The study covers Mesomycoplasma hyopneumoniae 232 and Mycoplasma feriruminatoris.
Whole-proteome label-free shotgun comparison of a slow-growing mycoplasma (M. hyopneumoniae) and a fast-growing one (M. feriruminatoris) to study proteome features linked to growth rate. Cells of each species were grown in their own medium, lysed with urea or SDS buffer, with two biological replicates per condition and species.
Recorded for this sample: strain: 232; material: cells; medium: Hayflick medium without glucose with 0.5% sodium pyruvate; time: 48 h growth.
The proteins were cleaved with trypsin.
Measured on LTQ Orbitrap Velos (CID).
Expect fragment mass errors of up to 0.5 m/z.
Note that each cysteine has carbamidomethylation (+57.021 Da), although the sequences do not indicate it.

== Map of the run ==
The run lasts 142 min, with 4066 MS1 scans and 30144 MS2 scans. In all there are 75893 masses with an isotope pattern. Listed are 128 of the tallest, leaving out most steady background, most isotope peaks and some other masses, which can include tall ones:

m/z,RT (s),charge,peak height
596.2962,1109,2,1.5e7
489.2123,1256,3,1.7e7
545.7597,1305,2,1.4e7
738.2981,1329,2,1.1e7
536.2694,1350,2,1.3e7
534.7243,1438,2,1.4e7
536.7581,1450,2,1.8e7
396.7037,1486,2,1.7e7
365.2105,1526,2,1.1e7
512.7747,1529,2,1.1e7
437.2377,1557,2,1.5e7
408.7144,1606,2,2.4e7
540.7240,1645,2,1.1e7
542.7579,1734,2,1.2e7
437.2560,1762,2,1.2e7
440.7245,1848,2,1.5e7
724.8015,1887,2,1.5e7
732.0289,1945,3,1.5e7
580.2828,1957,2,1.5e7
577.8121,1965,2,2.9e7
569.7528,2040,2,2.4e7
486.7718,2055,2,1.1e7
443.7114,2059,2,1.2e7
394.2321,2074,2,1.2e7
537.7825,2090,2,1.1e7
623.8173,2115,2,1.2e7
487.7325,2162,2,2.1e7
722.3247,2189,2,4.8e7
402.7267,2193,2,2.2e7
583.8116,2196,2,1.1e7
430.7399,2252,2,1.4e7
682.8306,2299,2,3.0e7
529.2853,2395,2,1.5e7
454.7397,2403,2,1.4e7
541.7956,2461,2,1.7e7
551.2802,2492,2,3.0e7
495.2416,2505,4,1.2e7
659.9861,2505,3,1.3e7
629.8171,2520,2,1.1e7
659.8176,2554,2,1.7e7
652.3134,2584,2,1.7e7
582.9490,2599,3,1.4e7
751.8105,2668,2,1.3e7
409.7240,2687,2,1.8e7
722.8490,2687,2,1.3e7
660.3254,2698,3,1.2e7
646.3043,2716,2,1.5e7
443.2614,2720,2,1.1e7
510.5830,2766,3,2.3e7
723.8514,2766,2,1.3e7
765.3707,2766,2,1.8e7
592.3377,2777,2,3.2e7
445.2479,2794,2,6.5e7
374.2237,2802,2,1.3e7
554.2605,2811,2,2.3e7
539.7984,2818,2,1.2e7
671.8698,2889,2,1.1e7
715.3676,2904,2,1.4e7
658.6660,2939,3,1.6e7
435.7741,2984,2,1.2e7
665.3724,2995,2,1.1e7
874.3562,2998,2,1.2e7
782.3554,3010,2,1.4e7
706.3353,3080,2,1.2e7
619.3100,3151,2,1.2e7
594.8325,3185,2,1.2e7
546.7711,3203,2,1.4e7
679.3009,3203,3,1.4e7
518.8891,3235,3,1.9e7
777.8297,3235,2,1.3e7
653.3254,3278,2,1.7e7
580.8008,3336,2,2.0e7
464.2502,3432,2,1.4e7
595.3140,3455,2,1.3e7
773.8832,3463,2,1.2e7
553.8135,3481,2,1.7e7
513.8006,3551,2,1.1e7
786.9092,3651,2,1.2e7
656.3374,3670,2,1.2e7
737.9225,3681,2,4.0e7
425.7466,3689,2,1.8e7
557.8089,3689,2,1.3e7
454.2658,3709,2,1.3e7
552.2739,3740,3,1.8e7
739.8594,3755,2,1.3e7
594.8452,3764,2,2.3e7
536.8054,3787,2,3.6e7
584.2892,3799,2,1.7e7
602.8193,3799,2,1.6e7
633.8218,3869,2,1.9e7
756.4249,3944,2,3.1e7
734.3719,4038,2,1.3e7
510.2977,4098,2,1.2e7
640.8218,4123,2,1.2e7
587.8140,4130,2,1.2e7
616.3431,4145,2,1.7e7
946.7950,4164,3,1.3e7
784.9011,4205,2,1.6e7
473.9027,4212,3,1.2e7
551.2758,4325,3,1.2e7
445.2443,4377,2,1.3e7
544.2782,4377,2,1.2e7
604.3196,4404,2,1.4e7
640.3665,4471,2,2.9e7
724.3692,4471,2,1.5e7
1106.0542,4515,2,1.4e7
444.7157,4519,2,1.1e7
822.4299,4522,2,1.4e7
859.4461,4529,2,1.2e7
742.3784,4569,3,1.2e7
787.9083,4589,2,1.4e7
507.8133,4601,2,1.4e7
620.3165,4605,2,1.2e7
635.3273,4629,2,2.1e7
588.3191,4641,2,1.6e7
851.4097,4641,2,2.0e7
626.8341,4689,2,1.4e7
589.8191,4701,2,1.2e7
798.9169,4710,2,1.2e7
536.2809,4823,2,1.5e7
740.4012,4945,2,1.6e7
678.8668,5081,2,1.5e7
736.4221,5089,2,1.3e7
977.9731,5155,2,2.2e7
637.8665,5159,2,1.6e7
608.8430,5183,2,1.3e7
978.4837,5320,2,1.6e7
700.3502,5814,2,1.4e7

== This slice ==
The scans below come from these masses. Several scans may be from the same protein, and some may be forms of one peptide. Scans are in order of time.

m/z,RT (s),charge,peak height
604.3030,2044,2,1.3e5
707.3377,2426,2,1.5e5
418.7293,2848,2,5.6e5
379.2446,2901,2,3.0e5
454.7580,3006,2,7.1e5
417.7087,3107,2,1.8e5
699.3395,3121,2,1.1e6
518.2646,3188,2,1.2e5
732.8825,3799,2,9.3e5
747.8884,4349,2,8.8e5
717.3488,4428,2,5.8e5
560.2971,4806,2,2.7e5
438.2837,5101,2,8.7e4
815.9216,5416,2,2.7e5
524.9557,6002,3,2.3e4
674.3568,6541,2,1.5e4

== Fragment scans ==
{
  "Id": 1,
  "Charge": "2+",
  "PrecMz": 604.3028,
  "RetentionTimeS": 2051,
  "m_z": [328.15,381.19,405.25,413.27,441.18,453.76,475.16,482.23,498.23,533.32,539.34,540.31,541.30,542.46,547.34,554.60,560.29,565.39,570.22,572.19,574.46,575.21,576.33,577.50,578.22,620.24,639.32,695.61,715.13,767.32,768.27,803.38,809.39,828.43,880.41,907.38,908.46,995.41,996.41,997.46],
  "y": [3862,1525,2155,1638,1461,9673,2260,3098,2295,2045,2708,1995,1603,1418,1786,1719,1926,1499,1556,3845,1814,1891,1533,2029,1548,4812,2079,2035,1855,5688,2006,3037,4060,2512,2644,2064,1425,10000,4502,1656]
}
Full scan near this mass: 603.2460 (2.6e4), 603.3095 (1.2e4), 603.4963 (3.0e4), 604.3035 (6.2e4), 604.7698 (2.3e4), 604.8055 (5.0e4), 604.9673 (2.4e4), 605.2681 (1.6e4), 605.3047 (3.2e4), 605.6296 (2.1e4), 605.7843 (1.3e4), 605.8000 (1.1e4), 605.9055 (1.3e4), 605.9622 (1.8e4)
Candidate: VIDIM(ox)SQGSNK
Match probability: 0.99
What each peak is: [(405.25, "y_4"), (533.32, "y_5"), (620.24, "y_6"), (767.32, "y_7"), (880.41, "y_8"), (995.41, "y_9"), (498.23, "y_9(2+)"), (328.15, "b_3"), (441.18, "b_4"), (803.38, "b_7"), (570.22, "b_5-H2O"), (413.27, "a_4"), (560.29, "a_5"), (768.27, "y_7+i"), (996.41, "y_9+i")]

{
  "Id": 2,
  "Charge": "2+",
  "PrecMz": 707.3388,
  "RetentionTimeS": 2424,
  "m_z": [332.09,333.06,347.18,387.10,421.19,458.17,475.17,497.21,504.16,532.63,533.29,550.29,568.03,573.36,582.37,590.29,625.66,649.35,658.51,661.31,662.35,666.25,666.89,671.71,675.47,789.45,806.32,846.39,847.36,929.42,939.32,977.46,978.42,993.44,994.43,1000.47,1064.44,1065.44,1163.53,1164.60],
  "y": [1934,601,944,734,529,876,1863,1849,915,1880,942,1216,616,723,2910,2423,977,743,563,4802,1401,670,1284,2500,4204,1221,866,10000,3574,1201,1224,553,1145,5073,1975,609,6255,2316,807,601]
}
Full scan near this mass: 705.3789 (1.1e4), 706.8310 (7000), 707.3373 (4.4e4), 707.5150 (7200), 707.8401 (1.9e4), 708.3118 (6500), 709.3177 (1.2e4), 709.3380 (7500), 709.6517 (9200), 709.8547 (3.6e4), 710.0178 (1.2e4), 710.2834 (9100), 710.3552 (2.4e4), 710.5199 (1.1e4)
Candidate: YSVAM(ox)GQADQSLK
Match probability: 0.99
What each peak is: [(347.18, "y_3"), (475.17, "y_4"), (590.29, "y_5"), (661.31, "y_6"), (789.45, "y_7"), (846.39, "y_8"), (993.44, "y_9"), (497.21, "y_9(2+)"), (1064.44, "y_10"), (532.63, "y_10(2+)"), (1163.53, "y_11"), (582.37, "y_11(2+)"), (421.19, "b_4"), (939.32, "b_9"), (458.17, "y_4-NH3"), (332.09, "b_3-H2O"), (550.29, "b_5-H2O"), (806.32, "b_8-H2O"), (662.35, "y_6+i"), (847.36, "y_8+i"), (994.43, "y_9+i"), (1065.44, "y_10+i"), (1164.60, "y_11+i")]

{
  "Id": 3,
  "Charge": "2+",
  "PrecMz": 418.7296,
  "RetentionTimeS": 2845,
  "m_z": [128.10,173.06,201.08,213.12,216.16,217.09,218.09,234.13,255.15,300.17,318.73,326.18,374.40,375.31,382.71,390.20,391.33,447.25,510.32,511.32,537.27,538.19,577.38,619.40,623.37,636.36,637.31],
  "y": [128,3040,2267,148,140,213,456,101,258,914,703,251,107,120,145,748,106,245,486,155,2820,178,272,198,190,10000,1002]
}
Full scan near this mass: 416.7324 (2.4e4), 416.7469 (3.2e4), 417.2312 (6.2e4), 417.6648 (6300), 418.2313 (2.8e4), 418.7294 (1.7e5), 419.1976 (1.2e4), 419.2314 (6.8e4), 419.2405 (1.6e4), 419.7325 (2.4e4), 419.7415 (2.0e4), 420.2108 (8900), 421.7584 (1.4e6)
Candidate: SIVFGDAK
Match probability: 0.98
What each peak is: [(218.09, "y_2"), (390.20, "y_4"), (537.27, "y_5"), (636.36, "y_6"), (318.73, "y_6(2+)"), (201.08, "b_2"), (300.17, "b_3"), (447.25, "b_4"), (173.06, "a_2"), (391.33, "y_4+i"), (538.19, "y_5+i"), (637.31, "y_6+i")]

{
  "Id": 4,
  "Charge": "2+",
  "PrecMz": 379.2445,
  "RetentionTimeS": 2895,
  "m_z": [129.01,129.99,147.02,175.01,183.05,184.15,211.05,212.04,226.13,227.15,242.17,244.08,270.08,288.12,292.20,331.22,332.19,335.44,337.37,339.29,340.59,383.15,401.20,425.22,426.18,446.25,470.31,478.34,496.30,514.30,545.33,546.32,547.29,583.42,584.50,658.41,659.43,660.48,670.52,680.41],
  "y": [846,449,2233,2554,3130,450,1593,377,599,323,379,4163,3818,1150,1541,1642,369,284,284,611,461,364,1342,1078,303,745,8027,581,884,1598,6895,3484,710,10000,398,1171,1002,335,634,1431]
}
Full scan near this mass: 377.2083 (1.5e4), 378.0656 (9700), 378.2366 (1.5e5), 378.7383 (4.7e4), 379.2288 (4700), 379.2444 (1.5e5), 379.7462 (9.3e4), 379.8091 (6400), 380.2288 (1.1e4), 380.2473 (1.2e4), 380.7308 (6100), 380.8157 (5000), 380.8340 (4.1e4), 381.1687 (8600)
Candidate: SSLIIPK
Match probability: 0.99
What each peak is: [(244.08, "y_2"), (470.31, "y_4"), (583.42, "y_5"), (292.20, "y_5(2+)"), (670.52, "y_6"), (175.01, "b_2"), (288.12, "b_3"), (401.20, "b_4"), (514.30, "b_5"), (129.01, "y_1-H2O"), (226.13, "y_2-H2O"), (339.29, "y_3-H2O"), (270.08, "b_3-H2O"), (383.15, "b_4-H2O"), (496.30, "b_5-H2O"), (147.02, "a_2 or y_1"), (584.50, "y_5+i")]

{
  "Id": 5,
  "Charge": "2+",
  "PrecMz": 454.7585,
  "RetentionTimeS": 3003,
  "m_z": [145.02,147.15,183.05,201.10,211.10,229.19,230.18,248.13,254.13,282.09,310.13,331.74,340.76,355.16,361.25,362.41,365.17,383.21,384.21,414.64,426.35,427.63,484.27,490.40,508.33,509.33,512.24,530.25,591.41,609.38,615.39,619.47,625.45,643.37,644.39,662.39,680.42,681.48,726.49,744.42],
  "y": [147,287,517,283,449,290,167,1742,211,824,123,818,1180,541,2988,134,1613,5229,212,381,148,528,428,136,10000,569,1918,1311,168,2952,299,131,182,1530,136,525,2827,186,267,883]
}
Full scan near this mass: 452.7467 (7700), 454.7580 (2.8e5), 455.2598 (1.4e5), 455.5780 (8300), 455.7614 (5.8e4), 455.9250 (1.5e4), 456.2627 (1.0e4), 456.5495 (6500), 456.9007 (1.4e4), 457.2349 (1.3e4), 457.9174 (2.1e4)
Candidate: EVATFITK
Match probability: 0.99
What each peak is: [(147.15, "y_1"), (248.13, "y_2"), (361.25, "y_3"), (508.33, "y_4"), (609.38, "y_5"), (680.42, "y_6"), (340.76, "y_6(2+)"), (229.19, "b_2"), (591.41, "y_5-H2O"), (662.39, "y_6-H2O"), (331.74, "y_6-H2O(2+)"), (211.10, "b_2-H2O"), (282.09, "b_3-H2O"), (383.21, "b_4-H2O"), (530.25, "b_5-H2O"), (643.37, "b_6-H2O"), (744.42, "b_7-H2O"), (201.10, "a_2"), (362.41, "y_3+i"), (509.33, "y_4+i"), (681.48, "y_6+i")]

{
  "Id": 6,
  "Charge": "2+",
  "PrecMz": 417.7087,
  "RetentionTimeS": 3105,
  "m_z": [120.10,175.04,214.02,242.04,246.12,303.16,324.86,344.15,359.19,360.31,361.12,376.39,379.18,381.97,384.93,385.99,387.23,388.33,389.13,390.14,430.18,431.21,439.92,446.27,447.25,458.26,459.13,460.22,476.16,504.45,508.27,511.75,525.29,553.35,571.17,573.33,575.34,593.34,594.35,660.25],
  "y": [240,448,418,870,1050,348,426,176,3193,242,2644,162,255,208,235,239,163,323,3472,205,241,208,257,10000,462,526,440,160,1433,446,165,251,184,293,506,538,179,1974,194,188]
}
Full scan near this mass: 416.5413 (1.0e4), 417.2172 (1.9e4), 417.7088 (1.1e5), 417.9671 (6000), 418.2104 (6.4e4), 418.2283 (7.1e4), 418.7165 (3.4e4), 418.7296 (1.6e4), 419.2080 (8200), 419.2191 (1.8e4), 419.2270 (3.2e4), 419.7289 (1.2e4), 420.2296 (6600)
Candidate: not identified

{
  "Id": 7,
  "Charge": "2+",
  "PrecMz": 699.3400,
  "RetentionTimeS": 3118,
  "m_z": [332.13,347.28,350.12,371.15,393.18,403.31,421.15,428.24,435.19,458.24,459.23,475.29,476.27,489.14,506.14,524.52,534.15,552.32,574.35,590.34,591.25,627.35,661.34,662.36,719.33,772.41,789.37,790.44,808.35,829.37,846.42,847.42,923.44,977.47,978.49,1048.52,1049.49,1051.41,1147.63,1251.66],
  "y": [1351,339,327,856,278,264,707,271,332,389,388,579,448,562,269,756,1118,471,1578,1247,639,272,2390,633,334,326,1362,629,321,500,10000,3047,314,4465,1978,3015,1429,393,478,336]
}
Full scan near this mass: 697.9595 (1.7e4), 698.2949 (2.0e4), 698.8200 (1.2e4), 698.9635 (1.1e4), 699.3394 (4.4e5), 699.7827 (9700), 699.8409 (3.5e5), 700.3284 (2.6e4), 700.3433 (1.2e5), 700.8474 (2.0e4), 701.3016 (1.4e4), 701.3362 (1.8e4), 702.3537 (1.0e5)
Against scan 2, this peptide measures about 16.00 Da lighter. Shared peaks include scan 2's b_4, y_3, y_4, y_5, y_6, y_7 and y_8. Shifted by that mass, divided by the ion's charge: that scan's b_9 to 923.44, y_9 to 977.47, y_10 to 1048.52, y_11 to 1147.63, y_11(2+) to 574.35.
Candidate: YSVAMGQADQSLK
Match probability: 0.99
What each peak is: [(347.28, "y_3"), (475.29, "y_4"), (590.34, "y_5"), (661.34, "y_6"), (789.37, "y_7"), (846.42, "y_8"), (977.47, "y_9"), (1048.52, "y_10"), (1147.63, "y_11"), (574.35, "y_11(2+)"), (350.12, "b_3"), (421.15, "b_4"), (552.32, "b_5"), (808.35, "b_8"), (923.44, "b_9"), (1051.41, "b_10"), (1251.66, "b_12"), (458.24, "y_4-NH3"), (772.41, "y_7-NH3"), (829.37, "y_8-NH3"), (332.13, "b_3-H2O"), (403.31, "b_4-H2O"), (534.15, "b_5-H2O"), (719.33, "b_7-H2O"), (393.18, "a_4"), (662.36, "y_6+i"), (847.42, "y_8+i"), (978.49, "y_9+i"), (1049.49, "y_10+i")]

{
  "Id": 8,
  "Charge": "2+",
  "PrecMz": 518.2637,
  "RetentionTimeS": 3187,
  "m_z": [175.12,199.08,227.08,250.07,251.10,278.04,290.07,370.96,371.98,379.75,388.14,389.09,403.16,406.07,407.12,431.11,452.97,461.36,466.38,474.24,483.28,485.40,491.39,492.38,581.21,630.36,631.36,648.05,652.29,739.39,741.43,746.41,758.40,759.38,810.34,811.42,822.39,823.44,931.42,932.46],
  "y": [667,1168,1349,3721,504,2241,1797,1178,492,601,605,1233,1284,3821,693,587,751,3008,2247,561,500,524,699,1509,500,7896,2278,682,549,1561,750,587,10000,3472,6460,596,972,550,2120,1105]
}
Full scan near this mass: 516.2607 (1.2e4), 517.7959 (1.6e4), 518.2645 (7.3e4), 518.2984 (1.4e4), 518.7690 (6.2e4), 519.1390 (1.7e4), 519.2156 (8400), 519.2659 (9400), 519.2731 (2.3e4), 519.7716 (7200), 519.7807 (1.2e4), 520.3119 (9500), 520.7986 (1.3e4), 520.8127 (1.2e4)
Candidate: NYQLNLDR
Match probability: 0.99
What each peak is: [(175.12, "y_1"), (290.07, "y_2"), (403.16, "y_3"), (630.36, "y_5"), (758.40, "y_6"), (379.75, "y_6(2+)"), (461.36, "y_7(2+)"), (278.04, "b_2"), (406.07, "b_3"), (746.41, "b_6"), (741.43, "y_6-NH3"), (388.14, "b_3-H2O"), (389.09, "b_3-NH3"), (250.07, "a_2"), (407.12, "b_3+i"), (631.36, "y_5+i"), (759.38, "y_6+i")]

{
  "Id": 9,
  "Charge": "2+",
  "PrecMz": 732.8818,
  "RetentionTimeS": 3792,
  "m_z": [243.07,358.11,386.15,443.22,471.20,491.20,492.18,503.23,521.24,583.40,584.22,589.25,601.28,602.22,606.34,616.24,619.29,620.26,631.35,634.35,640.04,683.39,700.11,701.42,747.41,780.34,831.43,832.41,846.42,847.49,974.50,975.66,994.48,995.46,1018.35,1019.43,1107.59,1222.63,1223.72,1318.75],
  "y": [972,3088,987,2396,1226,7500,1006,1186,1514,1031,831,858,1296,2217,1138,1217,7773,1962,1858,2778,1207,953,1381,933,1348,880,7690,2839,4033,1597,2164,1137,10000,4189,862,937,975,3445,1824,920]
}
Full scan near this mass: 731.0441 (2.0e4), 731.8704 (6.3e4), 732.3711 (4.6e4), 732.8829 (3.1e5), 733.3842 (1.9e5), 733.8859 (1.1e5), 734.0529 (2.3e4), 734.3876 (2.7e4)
Candidate: IEDIYLVQSQEK
Match probability: 0.99
What each peak is: [(491.20, "y_4"), (619.29, "y_5"), (831.43, "y_7"), (994.48, "y_8"), (1107.59, "y_9"), (1222.63, "y_10"), (243.07, "b_2"), (358.11, "b_3"), (471.20, "b_4"), (634.35, "b_5"), (747.41, "b_6"), (846.42, "b_7"), (974.50, "b_8"), (1318.75, "b_11"), (386.15, "y_3-H2O"), (601.28, "y_5-H2O"), (602.22, "y_5-NH3"), (701.42, "y_6-NH3"), (616.24, "b_5-H2O"), (443.22, "a_4"), (606.34, "a_5"), (492.18, "y_4+i"), (620.26, "y_5+i"), (832.41, "y_7+i"), (847.49, "b_7+i"), (975.66, "b_8+i"), (995.46, "y_8+i"), (1223.72, "y_10+i")]

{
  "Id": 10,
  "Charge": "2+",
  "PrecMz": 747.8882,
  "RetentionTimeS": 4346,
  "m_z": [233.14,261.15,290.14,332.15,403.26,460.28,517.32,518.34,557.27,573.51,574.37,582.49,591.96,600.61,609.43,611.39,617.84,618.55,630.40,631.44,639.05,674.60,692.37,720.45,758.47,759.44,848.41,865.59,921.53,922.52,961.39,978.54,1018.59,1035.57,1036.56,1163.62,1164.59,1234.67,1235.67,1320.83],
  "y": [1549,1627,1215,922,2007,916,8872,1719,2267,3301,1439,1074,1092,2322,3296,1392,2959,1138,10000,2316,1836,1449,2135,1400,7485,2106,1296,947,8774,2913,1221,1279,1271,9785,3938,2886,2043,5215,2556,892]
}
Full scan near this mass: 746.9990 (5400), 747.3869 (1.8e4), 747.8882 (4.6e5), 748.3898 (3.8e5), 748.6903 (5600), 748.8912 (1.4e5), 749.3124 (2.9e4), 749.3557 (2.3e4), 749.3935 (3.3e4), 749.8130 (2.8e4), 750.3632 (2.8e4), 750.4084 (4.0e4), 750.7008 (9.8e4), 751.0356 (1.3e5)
Compared with scan 8, this peptide measures about 459.25 Da heavier. Shared peaks include scan 8's y_2, y_3, y_5 and y_6. Shifted by that mass: scan 8's b_3 to 865.59 (b_7 here).
Candidate: FLAQNYQLNLDR
Match probability: 0.99
What each peak is: [(290.14, "y_2"), (403.26, "y_3"), (517.32, "y_4"), (630.40, "y_5"), (758.47, "y_6"), (921.53, "y_7"), (1035.57, "y_8"), (1163.62, "y_9"), (582.49, "y_9(2+)"), (1234.67, "y_10"), (617.84, "y_10(2+)"), (674.60, "y_11(2+)"), (261.15, "b_2"), (332.15, "b_3"), (460.28, "b_4"), (574.37, "b_5"), (865.59, "b_7"), (978.54, "b_8"), (1320.83, "b_11"), (1018.59, "y_8-NH3"), (573.51, "y_9-H2O(2+)"), (557.27, "b_5-NH3"), (720.45, "b_6-NH3"), (848.41, "b_7-NH3"), (233.14, "a_2"), (631.44, "y_5+i"), (759.44, "y_6+i"), (922.52, "y_7+i"), (1036.56, "y_8+i"), (1164.59, "y_9+i"), (1235.67, "y_10+i")]

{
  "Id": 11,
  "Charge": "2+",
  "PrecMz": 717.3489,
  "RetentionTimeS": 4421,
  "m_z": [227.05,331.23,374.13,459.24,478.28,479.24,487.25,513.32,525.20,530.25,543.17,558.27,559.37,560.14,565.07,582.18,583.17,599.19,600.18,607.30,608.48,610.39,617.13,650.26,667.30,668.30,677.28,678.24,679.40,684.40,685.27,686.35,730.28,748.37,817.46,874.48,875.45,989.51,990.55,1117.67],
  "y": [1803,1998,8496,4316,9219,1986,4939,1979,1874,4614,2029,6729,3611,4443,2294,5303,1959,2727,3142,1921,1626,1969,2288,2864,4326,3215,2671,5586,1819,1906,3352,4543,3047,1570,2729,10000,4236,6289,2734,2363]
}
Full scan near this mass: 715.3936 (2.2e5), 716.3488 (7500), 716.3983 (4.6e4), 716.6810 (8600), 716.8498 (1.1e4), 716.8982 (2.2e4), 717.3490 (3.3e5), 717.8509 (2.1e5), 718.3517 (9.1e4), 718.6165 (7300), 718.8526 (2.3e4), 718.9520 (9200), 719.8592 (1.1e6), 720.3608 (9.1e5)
Candidate: SNDQDGIPEFLAK
Match probability: 0.99
What each peak is: [(331.23, "y_3"), (478.28, "y_4"), (607.30, "y_5"), (817.46, "y_7"), (874.48, "y_8"), (989.51, "y_9"), (1117.67, "y_10"), (560.14, "b_5"), (617.13, "b_6"), (730.28, "b_7"), (543.17, "b_5-NH3"), (599.19, "b_6-H2O"), (600.18, "b_6-NH3"), (479.24, "y_4+i"), (875.45, "y_8+i"), (990.55, "y_9+i")]

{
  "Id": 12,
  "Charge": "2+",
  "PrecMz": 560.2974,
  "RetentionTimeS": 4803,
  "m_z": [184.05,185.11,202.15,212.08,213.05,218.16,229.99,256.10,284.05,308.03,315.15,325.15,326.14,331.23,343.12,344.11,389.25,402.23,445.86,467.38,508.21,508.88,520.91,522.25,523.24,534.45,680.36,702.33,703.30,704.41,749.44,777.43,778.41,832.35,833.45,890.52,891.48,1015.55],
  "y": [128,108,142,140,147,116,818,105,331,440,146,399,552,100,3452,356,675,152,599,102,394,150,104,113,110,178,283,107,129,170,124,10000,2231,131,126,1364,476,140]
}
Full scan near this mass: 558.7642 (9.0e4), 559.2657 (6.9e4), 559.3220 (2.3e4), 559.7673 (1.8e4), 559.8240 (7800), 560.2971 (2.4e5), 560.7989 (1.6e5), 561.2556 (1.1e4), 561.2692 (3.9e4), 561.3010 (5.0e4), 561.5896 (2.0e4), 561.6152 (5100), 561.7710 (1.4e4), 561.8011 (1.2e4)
Candidate: NDLPMFAIAK
Match probability: 0.99
What each peak is: [(218.16, "y_2"), (331.23, "y_3"), (402.23, "y_4"), (680.36, "y_6"), (777.43, "y_7"), (389.25, "y_7(2+)"), (890.52, "y_8"), (445.86, "y_8(2+)"), (229.99, "b_2"), (343.12, "b_3"), (325.15, "b_3-H2O"), (326.14, "b_3-NH3"), (778.41, "y_7+i"), (891.48, "y_8+i")]

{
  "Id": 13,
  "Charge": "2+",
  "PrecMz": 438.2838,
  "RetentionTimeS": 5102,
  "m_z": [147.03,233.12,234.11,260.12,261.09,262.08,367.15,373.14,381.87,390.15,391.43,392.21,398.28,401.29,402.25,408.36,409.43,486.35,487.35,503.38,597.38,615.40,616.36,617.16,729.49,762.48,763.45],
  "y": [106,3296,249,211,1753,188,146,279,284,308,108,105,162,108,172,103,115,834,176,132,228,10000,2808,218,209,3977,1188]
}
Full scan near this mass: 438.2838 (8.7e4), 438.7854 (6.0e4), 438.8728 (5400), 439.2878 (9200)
Candidate: IFEILLK
Match probability: 0.99
What each peak is: [(260.12, "y_2"), (486.35, "y_4"), (615.40, "y_5"), (762.48, "y_6"), (381.87, "y_6(2+)"), (261.09, "b_2"), (390.15, "b_3"), (729.49, "b_6"), (597.38, "y_5-H2O"), (233.12, "a_2"), (487.35, "y_4+i"), (763.45, "y_6+i")]

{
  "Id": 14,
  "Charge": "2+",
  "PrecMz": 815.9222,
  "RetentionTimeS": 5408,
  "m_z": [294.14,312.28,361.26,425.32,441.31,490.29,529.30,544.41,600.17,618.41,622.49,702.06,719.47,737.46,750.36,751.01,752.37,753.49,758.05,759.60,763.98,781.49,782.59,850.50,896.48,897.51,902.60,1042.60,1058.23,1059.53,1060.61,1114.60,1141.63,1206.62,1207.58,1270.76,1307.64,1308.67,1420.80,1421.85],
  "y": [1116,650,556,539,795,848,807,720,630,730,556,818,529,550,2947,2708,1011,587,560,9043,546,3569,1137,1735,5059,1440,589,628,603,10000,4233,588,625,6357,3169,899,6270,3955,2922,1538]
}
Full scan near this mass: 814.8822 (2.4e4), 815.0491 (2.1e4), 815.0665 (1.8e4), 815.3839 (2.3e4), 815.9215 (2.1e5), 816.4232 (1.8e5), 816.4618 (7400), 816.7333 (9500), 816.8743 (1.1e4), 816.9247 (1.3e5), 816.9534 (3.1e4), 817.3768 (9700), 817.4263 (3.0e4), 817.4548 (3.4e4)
Candidate: LPLTFYDYQELTK
Match probability: 0.99
What each peak is: [(361.26, "y_3"), (490.29, "y_4"), (618.41, "y_5"), (781.49, "y_6"), (896.48, "y_7"), (1059.53, "y_8"), (1206.62, "y_9"), (1307.64, "y_10"), (1420.80, "y_11"), (759.60, "y_12(2+)"), (425.32, "b_4"), (850.50, "b_7"), (1141.63, "b_9"), (1270.76, "b_10"), (1042.60, "y_8-NH3"), (702.06, "y_11-H2O(2+)"), (750.36, "y_12-H2O(2+)"), (544.41, "a_5"), (782.59, "y_6+i"), (897.51, "y_7+i"), (1060.61, "y_8+i"), (1207.58, "y_9+i"), (1308.67, "y_10+i"), (1421.85, "y_11+i")]

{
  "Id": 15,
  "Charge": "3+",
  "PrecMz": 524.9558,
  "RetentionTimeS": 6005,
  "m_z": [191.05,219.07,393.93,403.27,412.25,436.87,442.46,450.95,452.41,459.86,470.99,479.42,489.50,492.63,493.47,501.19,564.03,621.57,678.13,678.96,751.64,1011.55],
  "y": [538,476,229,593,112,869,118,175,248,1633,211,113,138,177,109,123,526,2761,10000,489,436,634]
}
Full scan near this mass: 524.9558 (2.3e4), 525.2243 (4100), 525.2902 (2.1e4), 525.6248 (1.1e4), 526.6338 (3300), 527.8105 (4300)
Candidate: AFIDWLQGLERPK
Match probability: 0.90
What each peak is: [(470.99, "y_8(2+)"), (564.03, "y_9(2+)"), (621.57, "y_10(2+)"), (678.13, "y_11(2+)"), (452.41, "y_11(3+)"), (751.64, "y_12(2+)"), (219.07, "b_2"), (191.05, "a_2")]

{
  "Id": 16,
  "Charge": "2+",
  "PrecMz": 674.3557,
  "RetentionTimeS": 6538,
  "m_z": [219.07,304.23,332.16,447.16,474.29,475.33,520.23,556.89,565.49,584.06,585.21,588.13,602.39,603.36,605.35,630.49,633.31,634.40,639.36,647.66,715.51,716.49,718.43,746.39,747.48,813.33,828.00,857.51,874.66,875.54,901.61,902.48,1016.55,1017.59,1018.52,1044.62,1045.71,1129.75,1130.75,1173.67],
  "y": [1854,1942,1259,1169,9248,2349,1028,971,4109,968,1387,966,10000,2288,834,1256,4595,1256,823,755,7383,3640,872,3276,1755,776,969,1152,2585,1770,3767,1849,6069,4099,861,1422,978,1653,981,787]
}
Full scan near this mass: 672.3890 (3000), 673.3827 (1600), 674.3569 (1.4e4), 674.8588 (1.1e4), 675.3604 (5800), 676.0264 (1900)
Candidate: AFIDWLQGLER
Match probability: 0.99
What each peak is: [(474.29, "y_4"), (602.39, "y_5"), (715.51, "y_6"), (901.61, "y_7"), (1016.55, "y_8"), (1129.75, "y_9"), (565.49, "y_9(2+)"), (219.07, "b_2"), (332.16, "b_3"), (447.16, "b_4"), (633.31, "b_5"), (746.39, "b_6"), (1044.62, "b_9"), (1173.67, "b_10"), (857.51, "b_7-NH3"), (605.35, "a_5"), (718.43, "a_6"), (304.23, "y_2 or a_3"), (475.33, "y_4+i"), (603.36, "y_5+i"), (634.40, "b_5+i"), (716.49, "y_6+i"), (747.48, "b_6+i"), (902.48, "y_7+i"), (1017.59, "y_8+i"), (1045.71, "b_9+i"), (1130.75, "y_9+i")]

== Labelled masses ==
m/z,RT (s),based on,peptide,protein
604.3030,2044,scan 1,VIDIM(ox)SQGSNK,mhp438
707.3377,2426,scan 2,YSVAM(ox)GQADQSLK,mhp438
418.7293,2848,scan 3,SIVFGDAK,mhp438
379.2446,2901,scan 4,SSLIIPK,mhp438
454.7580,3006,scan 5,EVATFITK,mhp438
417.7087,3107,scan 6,unknown,-
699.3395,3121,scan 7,YSVAMGQADQSLK,mhp438
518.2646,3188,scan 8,NYQLNLDR,mhp438
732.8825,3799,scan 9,IEDIYLVQSQEK,mhp438
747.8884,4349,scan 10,FLAQNYQLNLDR,mhp438
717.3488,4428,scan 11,SNDQDGIPEFLAK,mhp438
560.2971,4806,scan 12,NDLPMFAIAK,mhp438
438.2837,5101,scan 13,IFEILLK,mhp438
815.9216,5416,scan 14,LPLTFYDYQELTK,mhp438
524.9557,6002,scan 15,AFIDWLQGLERPK,mhp438
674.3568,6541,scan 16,AFIDWLQGLER,mhp438

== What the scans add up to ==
- Scans 1, 2, 3, 4, 5, 7, 8, 9, 10, 11, 12, 13, 14, 15 and 16: 14 peptides of Uncharacterized protein (mhp438, Q600L7, Mesomycoplasma hyopneumoniae). These scans cover residues 15-21, 53-65, 121-127, 169-181, 214-236 and 242-305 of its 308 residues.